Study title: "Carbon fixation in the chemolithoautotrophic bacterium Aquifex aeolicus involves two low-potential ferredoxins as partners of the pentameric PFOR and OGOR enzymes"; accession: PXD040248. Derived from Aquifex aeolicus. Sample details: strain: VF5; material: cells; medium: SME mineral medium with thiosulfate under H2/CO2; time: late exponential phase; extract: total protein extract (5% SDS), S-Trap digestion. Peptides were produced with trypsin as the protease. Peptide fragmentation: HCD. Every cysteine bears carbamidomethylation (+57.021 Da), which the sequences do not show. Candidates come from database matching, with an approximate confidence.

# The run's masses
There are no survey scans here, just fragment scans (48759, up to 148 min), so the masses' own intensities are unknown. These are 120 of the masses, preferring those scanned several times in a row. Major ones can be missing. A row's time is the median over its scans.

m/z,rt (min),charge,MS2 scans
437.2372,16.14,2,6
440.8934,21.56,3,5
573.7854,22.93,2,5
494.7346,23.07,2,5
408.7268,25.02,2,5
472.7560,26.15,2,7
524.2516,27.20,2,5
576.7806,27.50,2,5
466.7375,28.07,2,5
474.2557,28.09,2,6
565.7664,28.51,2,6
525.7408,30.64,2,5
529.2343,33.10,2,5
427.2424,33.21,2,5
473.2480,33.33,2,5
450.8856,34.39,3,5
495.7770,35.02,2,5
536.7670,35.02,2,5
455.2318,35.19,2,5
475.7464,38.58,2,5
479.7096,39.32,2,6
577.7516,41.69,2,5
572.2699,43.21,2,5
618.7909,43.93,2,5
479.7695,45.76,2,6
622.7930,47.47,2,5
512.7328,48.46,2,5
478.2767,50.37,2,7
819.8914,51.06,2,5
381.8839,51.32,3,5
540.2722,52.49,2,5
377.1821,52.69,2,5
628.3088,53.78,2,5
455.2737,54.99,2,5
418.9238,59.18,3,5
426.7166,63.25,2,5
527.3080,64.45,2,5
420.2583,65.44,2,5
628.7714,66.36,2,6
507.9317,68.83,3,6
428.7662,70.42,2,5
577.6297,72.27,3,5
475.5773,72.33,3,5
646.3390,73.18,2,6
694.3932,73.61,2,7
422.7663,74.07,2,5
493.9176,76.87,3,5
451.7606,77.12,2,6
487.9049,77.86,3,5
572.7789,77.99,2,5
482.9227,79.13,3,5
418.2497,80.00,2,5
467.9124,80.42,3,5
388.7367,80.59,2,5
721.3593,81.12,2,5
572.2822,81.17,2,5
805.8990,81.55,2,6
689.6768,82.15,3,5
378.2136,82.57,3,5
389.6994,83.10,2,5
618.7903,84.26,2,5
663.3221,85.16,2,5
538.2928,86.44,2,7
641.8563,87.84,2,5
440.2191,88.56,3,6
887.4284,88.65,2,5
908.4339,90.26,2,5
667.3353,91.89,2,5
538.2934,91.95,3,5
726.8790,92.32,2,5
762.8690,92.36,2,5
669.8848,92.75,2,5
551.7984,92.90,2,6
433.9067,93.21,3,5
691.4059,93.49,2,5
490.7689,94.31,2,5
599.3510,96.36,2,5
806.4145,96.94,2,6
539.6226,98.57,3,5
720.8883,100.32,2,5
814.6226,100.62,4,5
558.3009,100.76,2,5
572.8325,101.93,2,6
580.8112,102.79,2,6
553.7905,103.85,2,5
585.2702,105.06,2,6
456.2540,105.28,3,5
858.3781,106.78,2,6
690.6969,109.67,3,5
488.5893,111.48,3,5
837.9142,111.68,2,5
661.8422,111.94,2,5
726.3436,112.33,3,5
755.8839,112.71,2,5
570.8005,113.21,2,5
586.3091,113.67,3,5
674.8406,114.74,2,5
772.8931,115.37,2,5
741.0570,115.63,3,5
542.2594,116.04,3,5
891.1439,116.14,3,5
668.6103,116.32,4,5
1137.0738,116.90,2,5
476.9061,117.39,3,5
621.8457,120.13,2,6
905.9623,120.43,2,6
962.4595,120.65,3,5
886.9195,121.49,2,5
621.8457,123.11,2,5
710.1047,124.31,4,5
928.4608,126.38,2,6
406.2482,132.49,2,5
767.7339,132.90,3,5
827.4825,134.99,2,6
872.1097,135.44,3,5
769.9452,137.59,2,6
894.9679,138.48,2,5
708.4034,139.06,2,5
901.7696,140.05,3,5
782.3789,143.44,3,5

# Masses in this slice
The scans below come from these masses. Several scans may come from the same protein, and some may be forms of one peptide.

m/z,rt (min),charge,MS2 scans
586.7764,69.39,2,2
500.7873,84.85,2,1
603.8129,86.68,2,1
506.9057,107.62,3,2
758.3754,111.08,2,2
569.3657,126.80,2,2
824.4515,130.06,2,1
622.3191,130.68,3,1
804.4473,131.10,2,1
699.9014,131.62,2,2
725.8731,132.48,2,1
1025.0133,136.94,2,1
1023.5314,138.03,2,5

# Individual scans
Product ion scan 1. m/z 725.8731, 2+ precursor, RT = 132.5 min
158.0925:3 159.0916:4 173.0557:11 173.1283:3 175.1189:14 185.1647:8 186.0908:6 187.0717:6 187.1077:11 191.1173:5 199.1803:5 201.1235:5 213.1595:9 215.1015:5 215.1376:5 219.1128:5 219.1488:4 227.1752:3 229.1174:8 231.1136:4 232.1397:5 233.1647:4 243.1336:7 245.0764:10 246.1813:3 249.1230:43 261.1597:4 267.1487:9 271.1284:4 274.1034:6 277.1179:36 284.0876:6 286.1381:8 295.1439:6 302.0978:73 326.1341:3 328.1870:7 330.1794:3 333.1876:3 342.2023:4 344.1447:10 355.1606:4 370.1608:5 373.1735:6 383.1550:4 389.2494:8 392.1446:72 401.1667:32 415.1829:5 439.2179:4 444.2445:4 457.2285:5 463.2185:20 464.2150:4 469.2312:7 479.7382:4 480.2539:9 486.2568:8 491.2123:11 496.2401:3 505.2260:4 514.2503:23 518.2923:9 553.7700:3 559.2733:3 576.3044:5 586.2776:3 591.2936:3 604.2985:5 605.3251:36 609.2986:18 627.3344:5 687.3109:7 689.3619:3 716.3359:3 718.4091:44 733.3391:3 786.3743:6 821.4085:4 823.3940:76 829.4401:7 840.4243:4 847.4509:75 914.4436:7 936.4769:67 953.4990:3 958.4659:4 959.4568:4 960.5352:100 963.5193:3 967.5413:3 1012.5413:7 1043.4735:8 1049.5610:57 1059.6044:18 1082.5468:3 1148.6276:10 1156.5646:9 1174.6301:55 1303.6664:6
Assignments: {"y1-NH3": 158.0925, "internal LS-CO": 173.1283, "y1": 175.1189, "internal VL-CO": 185.1647, "internal DV-CO": 187.1077, "internal LS": 201.1235, "internal VL": 213.1595, "internal DV": 215.1015, "internal TL": 215.1376, "internal LE": 243.1336, "internal ED": 245.0764, "a2": 249.1230, "b2": 277.1179, "internal EDV-H2O": 326.1341, "internal DVL": 328.1870, "internal VLE": 342.2023, "internal EDV": 344.1447, "y3": 389.2494, "b3": 392.1446, "internal EDVL": 457.2285, "a4": 463.2185, "b4": 491.2123, "y4": 518.2923, "a5": 576.3044, "b5": 604.2985, "y5": 605.3251, "y6": 718.4091, "b6": 733.3391, "y7-H2O": 829.4401, "y7": 847.4509, "y8": 960.5352, "y9": 1059.6044, "y10": 1174.6301, "y11": 1303.6664}
Top candidate: FEDVLELSETLR
Conf.: 99%
Next best: -
From: Tryptophan synthase alpha chain (trpA, O67502)

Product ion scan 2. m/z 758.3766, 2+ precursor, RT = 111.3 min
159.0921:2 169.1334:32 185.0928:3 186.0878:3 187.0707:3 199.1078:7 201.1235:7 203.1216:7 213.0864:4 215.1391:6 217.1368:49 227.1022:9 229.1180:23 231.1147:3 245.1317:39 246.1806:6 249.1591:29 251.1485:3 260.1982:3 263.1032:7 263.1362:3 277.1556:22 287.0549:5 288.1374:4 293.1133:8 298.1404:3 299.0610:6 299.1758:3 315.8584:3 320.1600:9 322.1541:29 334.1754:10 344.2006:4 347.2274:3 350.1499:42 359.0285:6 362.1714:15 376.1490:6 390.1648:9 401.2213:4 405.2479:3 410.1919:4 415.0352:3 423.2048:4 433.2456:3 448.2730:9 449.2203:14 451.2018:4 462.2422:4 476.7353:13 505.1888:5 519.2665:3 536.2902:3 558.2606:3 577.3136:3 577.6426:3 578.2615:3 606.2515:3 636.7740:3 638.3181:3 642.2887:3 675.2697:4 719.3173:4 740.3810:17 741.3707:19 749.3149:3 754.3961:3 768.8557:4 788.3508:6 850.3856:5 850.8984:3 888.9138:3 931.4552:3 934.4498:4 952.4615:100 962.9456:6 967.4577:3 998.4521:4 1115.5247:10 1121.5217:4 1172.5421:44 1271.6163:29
Assignments: {"internal PD-CO": 185.0928, "internal SL": 201.1235, "internal MV-CO": 203.1216, "internal PD": 213.0864, "a2": 217.1368, "internal MV": 231.1147, "b2": 245.1317, "y2": 260.1982, "internal MVG": 288.1374, "internal YE": 293.1133, "internal VGY": 320.1600, "b3": 344.2006, "y3": 347.2274, "internal YPD": 376.1490, "b4": 401.2213, "y4": 448.2730, "internal MVGY": 451.2018, "y8^2+": 476.7353, "internal PDYE": 505.1888, "y9^2+": 558.2606, "y5": 577.3136, "y10-NH3^2+": 578.2615, "y6": 740.3810, "y8-H2O": 934.4498, "y8": 952.4615, "y9": 1115.5247, "y10": 1172.5421, "y11": 1271.6163}
Top candidate: LMVGYPDYETSLK
Conf.: 99%
Next best: -
From: Tryptophan synthase alpha chain (trpA, O67502)

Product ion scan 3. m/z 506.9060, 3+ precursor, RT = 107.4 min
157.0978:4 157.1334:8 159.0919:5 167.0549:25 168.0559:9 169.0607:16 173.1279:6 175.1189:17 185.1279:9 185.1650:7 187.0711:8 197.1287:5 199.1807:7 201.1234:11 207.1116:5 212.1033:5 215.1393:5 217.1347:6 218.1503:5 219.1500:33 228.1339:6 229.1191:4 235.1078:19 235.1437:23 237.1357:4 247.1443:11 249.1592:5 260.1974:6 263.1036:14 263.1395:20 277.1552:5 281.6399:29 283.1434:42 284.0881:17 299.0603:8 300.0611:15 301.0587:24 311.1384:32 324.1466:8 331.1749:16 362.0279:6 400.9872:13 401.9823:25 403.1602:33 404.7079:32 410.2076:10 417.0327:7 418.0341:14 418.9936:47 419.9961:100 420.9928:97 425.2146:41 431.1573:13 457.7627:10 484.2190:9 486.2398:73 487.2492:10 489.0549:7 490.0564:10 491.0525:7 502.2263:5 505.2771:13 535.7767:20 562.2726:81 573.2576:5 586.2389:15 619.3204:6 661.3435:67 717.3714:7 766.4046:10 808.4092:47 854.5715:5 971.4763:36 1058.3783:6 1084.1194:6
Assignments: {"b2-H2O": 169.0607, "y1": 175.1189, "b2": 187.0711, "y4^2+": 281.6399, "b3-H2O": 284.0881, "y5^2+": 331.1749, "y6^2+": 404.7079, "internal FVY": 410.2076, "y3": 425.2146, "b4-H2O": 431.1573, "y7^2+": 486.2398, "y8^2+": 535.7767, "y4": 562.2726, "y5": 661.3435, "y6": 808.4092, "y7": 971.4763}
Top candidate: EGDFVYFVHSYR
Conf.: 99%
Next best: -
From: Imidazole glycerol phosphate synthase subunit HisH (hisH, O66943)

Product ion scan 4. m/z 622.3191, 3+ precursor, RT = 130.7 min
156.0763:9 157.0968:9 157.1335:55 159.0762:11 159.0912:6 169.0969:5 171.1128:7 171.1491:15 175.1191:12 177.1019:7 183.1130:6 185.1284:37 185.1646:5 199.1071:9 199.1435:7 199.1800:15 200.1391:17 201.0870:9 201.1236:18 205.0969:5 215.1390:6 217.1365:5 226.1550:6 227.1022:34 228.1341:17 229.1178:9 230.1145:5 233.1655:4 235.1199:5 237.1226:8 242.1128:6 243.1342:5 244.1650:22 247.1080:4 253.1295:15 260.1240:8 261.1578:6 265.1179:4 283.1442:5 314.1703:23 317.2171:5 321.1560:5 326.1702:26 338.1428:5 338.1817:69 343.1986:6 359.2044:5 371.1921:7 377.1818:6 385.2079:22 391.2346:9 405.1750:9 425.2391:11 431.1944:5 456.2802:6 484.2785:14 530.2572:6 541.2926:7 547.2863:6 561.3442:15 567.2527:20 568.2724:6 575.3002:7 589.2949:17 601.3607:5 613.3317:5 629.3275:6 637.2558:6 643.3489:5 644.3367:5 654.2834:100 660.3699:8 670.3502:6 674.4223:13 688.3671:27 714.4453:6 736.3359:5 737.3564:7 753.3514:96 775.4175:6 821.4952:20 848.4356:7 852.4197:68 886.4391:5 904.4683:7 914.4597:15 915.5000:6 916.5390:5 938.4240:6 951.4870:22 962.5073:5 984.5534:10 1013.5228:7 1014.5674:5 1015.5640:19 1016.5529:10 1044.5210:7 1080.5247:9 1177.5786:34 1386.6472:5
Assignments: {"internal VG": 157.0968, "a2": 157.1335, "internal AV": 171.1128, "internal VV-CO": 171.1491, "y1": 175.1191, "internal GF-CO": 177.1019, "b2": 185.1284, "internal PE-CO": 199.1071, "internal VV": 199.1435, "internal EA": 201.0870, "internal EV-CO": 201.1236, "internal GF": 205.0969, "internal LE-CO": 215.1390, "internal PE": 227.1022, "internal AVG": 228.1341, "internal EV": 229.1178, "internal LE": 243.1342, "b3": 314.1703, "y2-NH3": 321.1560, "internal PEV": 326.1702, "y2": 338.1817, "y6^2+": 377.1818, "b4": 385.2079, "internal PEVV": 425.2391, "internal GFPE": 431.1944, "a5": 456.2802, "b5": 484.2785, "b6": 541.2926, "y4": 567.2527, "y10^2+": 589.2949, "y5-NH3": 637.2558, "y5": 654.2834, "a7": 660.3699, "b7-H2O": 670.3502, "b7": 688.3671, "y6": 753.3514, "y7": 852.4197, "b9": 914.4597, "y8": 951.4870, "b10": 1013.5228, "y9": 1080.5247, "y10": 1177.5786}
Top candidate: ALEAVGFPEVVVSNDYR
Conf.: 99%
Next best: -
From: Imidazole glycerol phosphate synthase subunit HisH (hisH, O66943)

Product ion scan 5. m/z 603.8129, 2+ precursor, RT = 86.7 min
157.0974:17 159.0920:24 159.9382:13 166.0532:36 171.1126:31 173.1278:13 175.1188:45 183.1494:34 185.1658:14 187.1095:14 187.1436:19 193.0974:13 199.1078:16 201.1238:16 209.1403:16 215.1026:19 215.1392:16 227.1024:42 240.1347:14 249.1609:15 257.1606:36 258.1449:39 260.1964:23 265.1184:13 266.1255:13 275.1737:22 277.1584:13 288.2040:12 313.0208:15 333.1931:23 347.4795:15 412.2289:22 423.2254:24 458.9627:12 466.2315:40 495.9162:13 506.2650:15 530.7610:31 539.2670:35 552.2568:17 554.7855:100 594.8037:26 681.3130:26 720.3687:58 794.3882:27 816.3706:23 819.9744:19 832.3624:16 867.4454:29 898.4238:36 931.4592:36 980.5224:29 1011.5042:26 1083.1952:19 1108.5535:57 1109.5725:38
Assignments: none
Top candidate: none found

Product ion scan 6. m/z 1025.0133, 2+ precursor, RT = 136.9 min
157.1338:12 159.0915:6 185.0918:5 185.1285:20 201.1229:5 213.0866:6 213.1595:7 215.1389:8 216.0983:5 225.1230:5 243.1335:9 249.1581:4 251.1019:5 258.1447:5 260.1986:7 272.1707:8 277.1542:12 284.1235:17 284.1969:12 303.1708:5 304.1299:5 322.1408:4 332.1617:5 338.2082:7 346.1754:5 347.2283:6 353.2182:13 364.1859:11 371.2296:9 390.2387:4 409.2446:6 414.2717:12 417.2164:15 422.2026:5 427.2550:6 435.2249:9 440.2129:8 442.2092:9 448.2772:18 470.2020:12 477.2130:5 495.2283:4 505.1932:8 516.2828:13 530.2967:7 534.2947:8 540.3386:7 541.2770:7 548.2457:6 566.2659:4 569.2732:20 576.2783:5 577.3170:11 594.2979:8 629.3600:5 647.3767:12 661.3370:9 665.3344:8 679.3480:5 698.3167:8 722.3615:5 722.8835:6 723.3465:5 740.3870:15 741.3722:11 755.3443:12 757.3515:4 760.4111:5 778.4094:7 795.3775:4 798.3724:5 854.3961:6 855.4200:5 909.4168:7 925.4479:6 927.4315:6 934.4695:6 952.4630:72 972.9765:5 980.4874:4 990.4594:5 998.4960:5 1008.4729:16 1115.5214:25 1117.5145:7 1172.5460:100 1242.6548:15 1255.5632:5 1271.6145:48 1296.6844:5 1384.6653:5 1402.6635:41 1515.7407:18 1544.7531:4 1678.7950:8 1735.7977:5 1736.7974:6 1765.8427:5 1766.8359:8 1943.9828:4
Against scan 2, the neutral mass is about 533.27 Da heavier. The peaks in common include that scan's y3, y4, y5, y6, y8, y9, y10 and y11. Moved by the same mass: that scan's b2 to 778.4094 (b7 here).
Assignments: {"a2": 157.1338, "internal PD-CO": 185.0918, "b2": 185.1285, "internal SL": 201.1229, "internal PD": 213.0866, "internal LV": 213.1595, "internal YL-CO": 249.1581, "internal SY": 251.1019, "y2": 260.1986, "internal YL": 277.1542, "b3": 284.1969, "internal SYL-H2O": 346.1754, "y3": 347.2283, "b4-H2O": 353.2182, "internal SYL": 364.1859, "b4": 371.2296, "internal VGYP": 417.2164, "y4": 448.2772, "internal SYLM": 495.2283, "internal PDYE": 505.1932, "b5-H2O": 516.2828, "b5": 534.2947, "y5": 577.3170, "b6-H2O": 629.3600, "b6": 647.3767, "y6-H2O": 722.3615, "y6-NH3": 723.3465, "y6": 740.3870, "b7-H2O": 760.4111, "b7": 778.4094, "y7": 855.4200, "y8-H2O": 934.4695, "y8": 952.4630, "y17-H2O^2+": 980.4874, "y9": 1115.5214, "y10": 1172.5460, "y11": 1271.6145, "y12-H2O": 1384.6653, "y12": 1402.6635, "y13": 1515.7407, "y14": 1678.7950, "y15": 1765.8427, "y15 isotope": 1766.8359}
Top candidate: ALVSYLMVGYPDYETSLK
Conf.: 99%
Next best: -
From: Tryptophan synthase alpha chain (trpA, O67502)

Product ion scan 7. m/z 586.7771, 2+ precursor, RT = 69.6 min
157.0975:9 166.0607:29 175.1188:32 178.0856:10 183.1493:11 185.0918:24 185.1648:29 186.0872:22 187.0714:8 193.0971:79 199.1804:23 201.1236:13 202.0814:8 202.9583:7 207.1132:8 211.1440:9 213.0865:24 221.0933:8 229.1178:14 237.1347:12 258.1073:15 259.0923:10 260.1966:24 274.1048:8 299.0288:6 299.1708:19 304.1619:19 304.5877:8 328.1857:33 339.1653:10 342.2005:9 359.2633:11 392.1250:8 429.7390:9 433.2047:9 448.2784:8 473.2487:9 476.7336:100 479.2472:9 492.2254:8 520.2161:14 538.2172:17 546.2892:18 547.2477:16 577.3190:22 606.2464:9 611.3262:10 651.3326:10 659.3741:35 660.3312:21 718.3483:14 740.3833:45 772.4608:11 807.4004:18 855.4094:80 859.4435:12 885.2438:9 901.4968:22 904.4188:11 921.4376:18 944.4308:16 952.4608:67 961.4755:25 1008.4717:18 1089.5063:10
Compared with scan 2, the neutral mass is about 343.20 Da lighter. Recurring here: that scan's y2, y4, y5, y6, y8 and y8^2+.
Assignments: {"a2": 193.0971, "b2": 221.0933, "y2": 260.1966, "y4": 448.2784, "y8^2+": 476.7336, "y5": 577.3190, "y6": 740.3833, "y7": 855.4094, "y8": 952.4608}
Top candidate: GYPDYETSLK
Conf.: 99%
Next best: -
From: Tryptophan synthase alpha chain (trpA, O67502)

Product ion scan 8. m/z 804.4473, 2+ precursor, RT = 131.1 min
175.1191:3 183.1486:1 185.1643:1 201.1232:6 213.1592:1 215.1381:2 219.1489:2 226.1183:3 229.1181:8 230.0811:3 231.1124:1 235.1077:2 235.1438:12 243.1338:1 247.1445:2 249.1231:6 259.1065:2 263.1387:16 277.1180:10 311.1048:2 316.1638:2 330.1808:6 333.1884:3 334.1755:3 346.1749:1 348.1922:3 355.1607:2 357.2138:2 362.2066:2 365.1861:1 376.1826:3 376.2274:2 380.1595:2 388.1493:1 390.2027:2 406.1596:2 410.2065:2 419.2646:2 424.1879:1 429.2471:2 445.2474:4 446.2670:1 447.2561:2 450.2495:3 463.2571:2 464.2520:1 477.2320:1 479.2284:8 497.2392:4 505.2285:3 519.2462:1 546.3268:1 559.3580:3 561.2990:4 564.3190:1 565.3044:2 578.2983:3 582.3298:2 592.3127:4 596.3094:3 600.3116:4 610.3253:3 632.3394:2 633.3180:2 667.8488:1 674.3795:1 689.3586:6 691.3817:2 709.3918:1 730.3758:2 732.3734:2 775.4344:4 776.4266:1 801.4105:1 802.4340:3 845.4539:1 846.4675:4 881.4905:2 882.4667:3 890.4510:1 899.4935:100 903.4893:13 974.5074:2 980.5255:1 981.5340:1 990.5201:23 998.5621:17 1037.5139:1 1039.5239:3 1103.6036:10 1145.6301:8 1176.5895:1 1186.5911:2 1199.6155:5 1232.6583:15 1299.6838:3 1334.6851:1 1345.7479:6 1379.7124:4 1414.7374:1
Assignments: {"y1": 175.1191, "internal VL-CO": 185.1643, "internal LS": 201.1232, "internal VL": 213.1592, "internal FV-CO": 219.1489, "internal GAP": 226.1183, "internal SF": 235.1077, "a2": 235.1438, "internal FV": 247.1445, "b2": 263.1387, "internal SFV-H2O": 316.1638, "internal LSF-H2O": 330.1808, "internal SFV": 334.1755, "y3-NH3": 346.1749, "internal LSF": 348.1922, "b3": 376.2274, "b4-H2O": 445.2474, "y9^2+": 450.2495, "b4": 463.2571, "y5": 561.2990, "y11-H2O^2+": 564.3190, "a5": 582.3298, "b5-H2O": 592.3127, "b5": 610.3253, "y6": 632.3394, "y7": 689.3586, "b6-H2O": 691.3817, "b6": 709.3918, "y8": 802.4340, "y9-H2O": 881.4905, "y9-NH3": 882.4667, "y9": 899.4935, "y10-NH3": 981.5340, "y10": 998.5621, "y11": 1145.6301, "y12": 1232.6583, "y13": 1345.7479}
Top candidate: YVLSFVPLGAPTSTR
Conf.: 90%
Next best: -
From: Tryptophan synthase alpha chain (trpA, O67502)
Likely also present: VEFELSGATDLISAR [z=2] - b2 229.1181, y3 333.1884, b4 505.2285, y5 559.3580, y6 674.3795, y7 775.4344, y8 846.4675, y9 903.4893, y10 990.5201, y11 1103.6036, y13 1379.7124

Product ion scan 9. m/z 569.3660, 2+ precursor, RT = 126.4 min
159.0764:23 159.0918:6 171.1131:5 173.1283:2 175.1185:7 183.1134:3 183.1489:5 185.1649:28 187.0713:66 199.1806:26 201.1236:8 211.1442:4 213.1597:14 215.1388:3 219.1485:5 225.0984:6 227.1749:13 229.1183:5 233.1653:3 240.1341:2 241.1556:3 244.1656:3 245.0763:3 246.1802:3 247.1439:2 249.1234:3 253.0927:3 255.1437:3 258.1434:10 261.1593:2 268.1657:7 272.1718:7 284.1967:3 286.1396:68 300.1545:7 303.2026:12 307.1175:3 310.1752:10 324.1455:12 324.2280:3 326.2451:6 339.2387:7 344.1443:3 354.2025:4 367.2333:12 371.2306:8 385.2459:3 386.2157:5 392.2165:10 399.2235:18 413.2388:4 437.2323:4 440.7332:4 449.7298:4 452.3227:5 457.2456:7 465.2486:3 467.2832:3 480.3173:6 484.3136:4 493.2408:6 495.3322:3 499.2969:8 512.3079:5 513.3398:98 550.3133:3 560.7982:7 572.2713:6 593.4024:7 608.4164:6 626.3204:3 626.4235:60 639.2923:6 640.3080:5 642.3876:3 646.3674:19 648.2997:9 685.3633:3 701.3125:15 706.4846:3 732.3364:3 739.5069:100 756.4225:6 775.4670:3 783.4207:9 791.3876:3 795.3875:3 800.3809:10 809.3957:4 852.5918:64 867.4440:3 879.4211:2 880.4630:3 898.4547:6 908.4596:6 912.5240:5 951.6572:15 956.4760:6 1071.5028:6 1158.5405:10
Assignments: {"a2": 159.0764, "internal LG": 171.1131, "internal LP-CO": 183.1489, "internal VI-CO": 185.1649, "b2": 187.0713, "internal IL-CO": 199.1806, "internal EV-CO": 201.1236, "internal LP": 211.1442, "internal VI": 213.1597, "internal IL": 227.1749, "internal EV": 229.1183, "y2": 246.1802, "a3": 258.1434, "internal PLG": 268.1657, "b3": 286.1396, "y3": 303.2026, "internal LLP": 324.2280, "internal VIL": 326.2451, "internal PLGV": 367.2333, "a4": 371.2306, "b4": 399.2235, "a5": 484.3136, "b5": 512.3079, "y5": 513.3398, "y6": 626.4235, "y7": 739.5069, "y8": 852.5918, "y9": 951.6572}
Top candidate: GEVILLPLGVK
Conf.: 99%
Next best: -
From: Imidazole glycerol phosphate synthase subunit HisH (hisH, O66943)

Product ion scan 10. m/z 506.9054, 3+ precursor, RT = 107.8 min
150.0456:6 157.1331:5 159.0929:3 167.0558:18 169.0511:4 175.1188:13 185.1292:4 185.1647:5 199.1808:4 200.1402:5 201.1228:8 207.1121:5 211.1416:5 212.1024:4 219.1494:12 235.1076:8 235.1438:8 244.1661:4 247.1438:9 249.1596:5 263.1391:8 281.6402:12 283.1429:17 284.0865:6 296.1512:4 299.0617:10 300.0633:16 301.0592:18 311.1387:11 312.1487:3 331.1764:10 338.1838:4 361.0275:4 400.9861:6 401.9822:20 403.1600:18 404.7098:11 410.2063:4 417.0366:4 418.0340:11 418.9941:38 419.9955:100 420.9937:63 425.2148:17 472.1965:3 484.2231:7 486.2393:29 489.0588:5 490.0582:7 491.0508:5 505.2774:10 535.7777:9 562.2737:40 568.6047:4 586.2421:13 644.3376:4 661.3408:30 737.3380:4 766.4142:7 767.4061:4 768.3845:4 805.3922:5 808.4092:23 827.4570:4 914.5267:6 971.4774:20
The same precursor as scan 3 and at about the same time. Shared peaks include scan 3's y4^2+, y5, y5^2+, y6, y6^2+, y7, y7^2+ and y8^2+.
Assignments: {"y1": 175.1188, "y4^2+": 281.6402, "b3-H2O": 284.0865, "y5^2+": 331.1764, "y2": 338.1838, "y6^2+": 404.7098, "internal FVY": 410.2063, "y3": 425.2148, "y7^2+": 486.2393, "y8^2+": 535.7777, "y4": 562.2737, "y5": 661.3408, "y6": 808.4092, "y7": 971.4774}
Top candidate: EGDFVYFVHSYR
Conf.: 99%
Next best: -
From: Imidazole glycerol phosphate synthase subunit HisH (hisH, O66943)

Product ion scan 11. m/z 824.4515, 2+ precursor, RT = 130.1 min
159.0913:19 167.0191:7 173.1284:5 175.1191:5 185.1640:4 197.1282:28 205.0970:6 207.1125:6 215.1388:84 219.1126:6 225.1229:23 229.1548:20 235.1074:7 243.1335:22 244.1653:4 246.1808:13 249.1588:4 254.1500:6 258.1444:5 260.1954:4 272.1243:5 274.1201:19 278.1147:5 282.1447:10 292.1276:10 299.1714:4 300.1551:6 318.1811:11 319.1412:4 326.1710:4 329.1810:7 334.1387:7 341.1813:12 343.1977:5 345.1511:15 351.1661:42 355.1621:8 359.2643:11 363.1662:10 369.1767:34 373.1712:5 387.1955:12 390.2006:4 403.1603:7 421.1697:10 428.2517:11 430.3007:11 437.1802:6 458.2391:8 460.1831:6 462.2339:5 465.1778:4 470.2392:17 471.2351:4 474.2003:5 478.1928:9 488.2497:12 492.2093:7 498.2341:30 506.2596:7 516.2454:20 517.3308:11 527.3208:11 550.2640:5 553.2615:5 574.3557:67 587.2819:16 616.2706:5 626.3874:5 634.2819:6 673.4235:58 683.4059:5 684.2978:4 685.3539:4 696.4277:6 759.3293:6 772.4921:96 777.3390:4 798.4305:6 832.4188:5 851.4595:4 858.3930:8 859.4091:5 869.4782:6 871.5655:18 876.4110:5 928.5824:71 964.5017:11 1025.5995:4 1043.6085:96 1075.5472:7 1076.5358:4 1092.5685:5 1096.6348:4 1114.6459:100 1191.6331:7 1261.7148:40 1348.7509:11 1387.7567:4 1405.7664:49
Assignments: {"internal SF-CO": 207.1125, "a2": 215.1388, "internal FA": 219.1126, "b2-H2O": 225.1229, "y2-NH3": 229.1548, "internal SF": 235.1074, "b2": 243.1335, "y2": 246.1808, "internal IGS": 258.1444, "internal DGV": 272.1243, "internal GSF-H2O": 274.1201, "b3-H2O": 282.1447, "internal GSF": 292.1276, "b3": 300.1551, "internal GSAL": 329.1810, "internal FAD": 334.1387, "internal VVGS": 343.1977, "y3": 359.2643, "internal GSFA": 363.1662, "b4-H2O": 369.1767, "internal SFAD": 421.1697, "y4": 430.3007, "b5-H2O": 516.2454, "y5": 517.3308, "y6": 574.3557, "b6-H2O": 587.2819, "y7": 673.4235, "b8-H2O": 759.3293, "y8": 772.4921, "b8": 777.3390, "b9-H2O": 858.3930, "y9": 871.5655, "b9": 876.4110, "y10": 928.5824, "y11-H2O": 1025.5995, "y11": 1043.6085, "y12-H2O": 1096.6348, "y12": 1114.6459, "y13": 1261.7148, "y14": 1348.7509, "y15-H2O": 1387.7567, "y15": 1405.7664}
Top candidate: EIGSFADGVVVGSALVK
Conf.: 99%
Next best: -
From: Tryptophan synthase alpha chain (trpA, O67502)

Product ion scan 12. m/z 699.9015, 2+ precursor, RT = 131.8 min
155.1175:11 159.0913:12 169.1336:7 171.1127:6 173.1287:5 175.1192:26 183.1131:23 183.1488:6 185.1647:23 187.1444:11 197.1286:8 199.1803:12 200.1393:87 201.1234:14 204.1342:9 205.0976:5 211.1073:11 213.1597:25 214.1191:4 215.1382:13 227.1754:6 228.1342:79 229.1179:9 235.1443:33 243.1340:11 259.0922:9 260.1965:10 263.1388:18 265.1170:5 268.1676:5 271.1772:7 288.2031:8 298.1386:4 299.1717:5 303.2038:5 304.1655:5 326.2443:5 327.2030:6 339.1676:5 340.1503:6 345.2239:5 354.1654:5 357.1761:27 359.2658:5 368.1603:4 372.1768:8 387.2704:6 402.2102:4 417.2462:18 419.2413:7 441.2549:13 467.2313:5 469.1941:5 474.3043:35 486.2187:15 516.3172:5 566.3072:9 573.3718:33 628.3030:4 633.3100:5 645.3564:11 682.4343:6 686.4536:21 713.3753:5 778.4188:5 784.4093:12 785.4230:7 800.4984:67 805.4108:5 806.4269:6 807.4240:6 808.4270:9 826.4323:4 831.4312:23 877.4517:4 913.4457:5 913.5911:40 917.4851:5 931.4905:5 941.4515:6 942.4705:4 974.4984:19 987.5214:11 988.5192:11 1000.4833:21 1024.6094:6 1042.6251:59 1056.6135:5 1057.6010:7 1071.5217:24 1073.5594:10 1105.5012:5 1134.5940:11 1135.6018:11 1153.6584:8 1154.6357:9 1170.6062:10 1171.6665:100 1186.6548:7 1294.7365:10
Assignments: {"y1": 175.1192, "internal LV-CO": 185.1647, "a2": 200.1393, "b2-NH3": 211.1073, "internal LV": 213.1597, "internal LE-CO": 215.1382, "b2": 228.1342, "internal LE": 243.1340, "internal EE": 259.0922, "y2-NH3": 271.1772, "y2": 288.2031, "internal NLV": 327.2030, "b3-H2O": 339.1676, "b3-NH3": 340.1503, "internal LEE-H2O": 354.1654, "b3": 357.1761, "internal LEE": 372.1768, "y3": 387.2704, "b4-NH3": 469.1941, "y4": 474.3043, "b4": 486.2187, "y5": 573.3718, "y6": 686.4536, "y7": 800.4984, "b7-H2O": 808.4270, "b7": 826.4323, "y8": 913.5911, "y9-H2O": 1024.6094, "y9": 1042.6251, "y10-H2O": 1153.6584, "y10-NH3": 1154.6357, "y10": 1171.6665}
Top candidate: NLEELNLVSVIR
Conf.: 99%
Next best: -
From: Imidazole glycerol phosphate synthase subunit HisH (hisH, O66943)

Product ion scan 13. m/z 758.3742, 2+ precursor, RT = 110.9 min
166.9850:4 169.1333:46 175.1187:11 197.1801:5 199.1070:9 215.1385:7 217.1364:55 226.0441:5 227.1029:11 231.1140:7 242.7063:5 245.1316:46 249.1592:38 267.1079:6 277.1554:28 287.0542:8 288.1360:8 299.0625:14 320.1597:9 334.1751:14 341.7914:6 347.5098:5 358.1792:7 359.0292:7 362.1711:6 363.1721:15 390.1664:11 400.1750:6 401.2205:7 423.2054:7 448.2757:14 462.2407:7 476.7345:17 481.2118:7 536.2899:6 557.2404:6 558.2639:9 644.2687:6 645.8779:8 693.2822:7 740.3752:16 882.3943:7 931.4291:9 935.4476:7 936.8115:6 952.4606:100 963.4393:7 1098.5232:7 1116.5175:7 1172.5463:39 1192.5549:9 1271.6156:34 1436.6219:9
The same precursor as scan 2 and at about the same time. Recurring here: that scan's b4, y4, y6, y8, y8^2+, y9^2+, y10 and y11.
Assignments: {"a2": 217.1364, "internal MV": 231.1140, "b2": 245.1316, "internal MVG": 288.1360, "internal VGY": 320.1597, "b4": 401.2205, "y4": 448.2757, "y8^2+": 476.7345, "y9^2+": 558.2639, "y6": 740.3752, "y8": 952.4606, "y10": 1172.5463, "y11": 1271.6156}
Top candidate: LMVGYPDYETSLK
Conf.: 99%
Next best: -
From: Tryptophan synthase alpha chain (trpA, O67502)

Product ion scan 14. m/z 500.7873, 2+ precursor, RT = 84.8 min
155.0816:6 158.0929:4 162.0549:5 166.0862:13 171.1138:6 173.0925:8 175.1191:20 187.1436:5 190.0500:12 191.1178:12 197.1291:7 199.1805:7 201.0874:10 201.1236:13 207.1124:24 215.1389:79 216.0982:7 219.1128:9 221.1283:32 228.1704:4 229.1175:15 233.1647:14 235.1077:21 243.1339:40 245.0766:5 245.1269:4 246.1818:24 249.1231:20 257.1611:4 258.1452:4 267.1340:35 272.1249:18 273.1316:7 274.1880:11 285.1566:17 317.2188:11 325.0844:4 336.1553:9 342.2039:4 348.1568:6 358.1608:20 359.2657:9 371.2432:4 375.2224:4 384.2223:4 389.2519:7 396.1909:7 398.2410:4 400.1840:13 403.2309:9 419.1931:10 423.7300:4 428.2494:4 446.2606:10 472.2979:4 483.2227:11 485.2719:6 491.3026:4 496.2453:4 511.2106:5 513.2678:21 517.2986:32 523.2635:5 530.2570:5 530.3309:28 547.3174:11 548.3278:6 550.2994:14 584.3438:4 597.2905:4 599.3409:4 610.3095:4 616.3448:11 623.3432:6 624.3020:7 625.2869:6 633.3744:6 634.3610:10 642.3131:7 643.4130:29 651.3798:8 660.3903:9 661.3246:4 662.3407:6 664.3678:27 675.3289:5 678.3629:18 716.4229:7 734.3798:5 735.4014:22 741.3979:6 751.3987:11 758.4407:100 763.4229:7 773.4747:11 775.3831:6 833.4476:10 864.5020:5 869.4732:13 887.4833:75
Assignments: {"a2": 215.1389, "y2-H2O": 228.1704, "b2": 243.1339, "y2": 246.1818, "internal LGN": 285.1566, "b3": 358.1608, "y3": 359.2657, "internal GNLV": 384.2223, "internal LGNL": 398.2410, "internal DLGN": 400.1840, "y5": 530.3309, "b6-H2O": 624.3020, "b6-NH3": 625.2869, "b6": 642.3131, "y6": 643.4130, "y7": 758.4407, "y8-H2O": 869.4732, "y8": 887.4833}
Top candidate: IEDLGNLVK
Conf.: 99%
Next best: -
From: Tryptophan synthase alpha chain (trpA, O67502)
Likely also present: KFITGSQAFAEAVK [z=3] - y3 317.2188, b3 389.2519, y4 446.2606, y5 517.2986, y6 664.3678, y7 735.4014, b8 833.4476

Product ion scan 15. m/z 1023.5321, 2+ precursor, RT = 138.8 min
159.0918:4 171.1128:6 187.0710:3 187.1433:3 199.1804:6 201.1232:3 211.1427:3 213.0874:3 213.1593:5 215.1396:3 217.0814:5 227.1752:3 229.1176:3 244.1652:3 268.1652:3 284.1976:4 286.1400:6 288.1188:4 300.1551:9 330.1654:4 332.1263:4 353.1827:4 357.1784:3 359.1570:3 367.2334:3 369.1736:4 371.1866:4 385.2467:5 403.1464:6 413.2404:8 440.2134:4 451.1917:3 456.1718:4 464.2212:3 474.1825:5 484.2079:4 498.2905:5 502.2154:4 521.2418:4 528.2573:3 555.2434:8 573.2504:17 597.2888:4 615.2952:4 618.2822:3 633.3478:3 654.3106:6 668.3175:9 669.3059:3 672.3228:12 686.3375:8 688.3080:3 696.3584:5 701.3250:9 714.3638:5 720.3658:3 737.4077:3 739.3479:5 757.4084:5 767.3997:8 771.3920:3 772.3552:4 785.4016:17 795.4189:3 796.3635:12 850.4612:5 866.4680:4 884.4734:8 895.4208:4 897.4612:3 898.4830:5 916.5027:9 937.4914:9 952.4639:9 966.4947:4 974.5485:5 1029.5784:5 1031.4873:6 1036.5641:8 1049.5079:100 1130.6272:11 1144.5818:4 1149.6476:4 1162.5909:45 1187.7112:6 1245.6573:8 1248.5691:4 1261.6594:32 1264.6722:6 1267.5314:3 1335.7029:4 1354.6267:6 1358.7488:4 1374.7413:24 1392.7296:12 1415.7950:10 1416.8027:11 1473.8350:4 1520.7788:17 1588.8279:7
Assignments: {"b2": 171.1128, "internal AD": 187.0710, "internal LP": 211.1427, "internal VL": 213.1593, "internal SE": 217.0814, "internal LPG": 268.1652, "internal ADV": 286.1400, "internal ASE": 288.1188, "internal ASEA": 359.1570, "internal VLPG": 367.2334, "b4-H2O": 369.1736, "internal SEAD": 403.1464, "b5-H2O": 440.2134, "y4": 464.2212, "y5": 521.2418, "b6-H2O": 555.2434, "b6": 573.2504, "b7-H2O": 654.3106, "y6": 668.3175, "b7": 672.3228, "y15^2+": 737.4077, "y7": 739.3479, "a8": 757.4084, "b8-H2O": 767.3997, "b8": 785.4016, "y8": 796.3635, "b9-H2O": 866.4680, "b9": 884.4734, "y9": 895.4208, "y10": 952.4639, "y11-H2O": 1031.4873, "y11": 1049.5079, "y12-H2O": 1144.5818, "y12": 1162.5909, "y13": 1261.6594, "y14": 1374.7413, "y15": 1473.8350, "y16": 1588.8279}
Top candidate: VASEADVLVLPGVGAFGDAMK
Conf.: 98%
Next best: -
From: Imidazole glycerol phosphate synthase subunit HisH (hisH, O66943)

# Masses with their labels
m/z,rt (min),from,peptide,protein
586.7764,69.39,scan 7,GYPDYETSLK,trpA
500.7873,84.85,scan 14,IEDLGNLVK,trpA
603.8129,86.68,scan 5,unknown,-
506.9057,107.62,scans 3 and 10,EGDFVYFVHSYR,hisH
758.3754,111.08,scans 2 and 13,LMVGYPDYETSLK,trpA
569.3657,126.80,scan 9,GEVILLPLGVK,hisH
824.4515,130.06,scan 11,EIGSFADGVVVGSALVK,trpA
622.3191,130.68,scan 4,ALEAVGFPEVVVSNDYR,hisH
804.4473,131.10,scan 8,YVLSFVPLGAPTSTR,trpA
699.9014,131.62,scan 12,NLEELNLVSVIR,hisH
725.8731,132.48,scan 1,FEDVLELSETLR,trpA
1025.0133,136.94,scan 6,ALVSYLMVGYPDYETSLK,trpA
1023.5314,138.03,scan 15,VASEADVLVLPGVGAFGDAMK,hisH

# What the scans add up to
- Scans 1, 2, 6, 7, 8, 11, 13 and 14: 7 peptides of Tryptophan synthase alpha chain (trpA, O67502). These scans cover residues 18-35, 78-89, 146-160, 223-239 and 246-254 of its 262 residues.
- Scans 3, 4, 9, 10, 12 and 15: 5 peptides of Imidazole glycerol phosphate synthase subunit HisH (hisH, O66943). These scans cover residues 19-68, 105-115 and 138-149 of its 207 residues.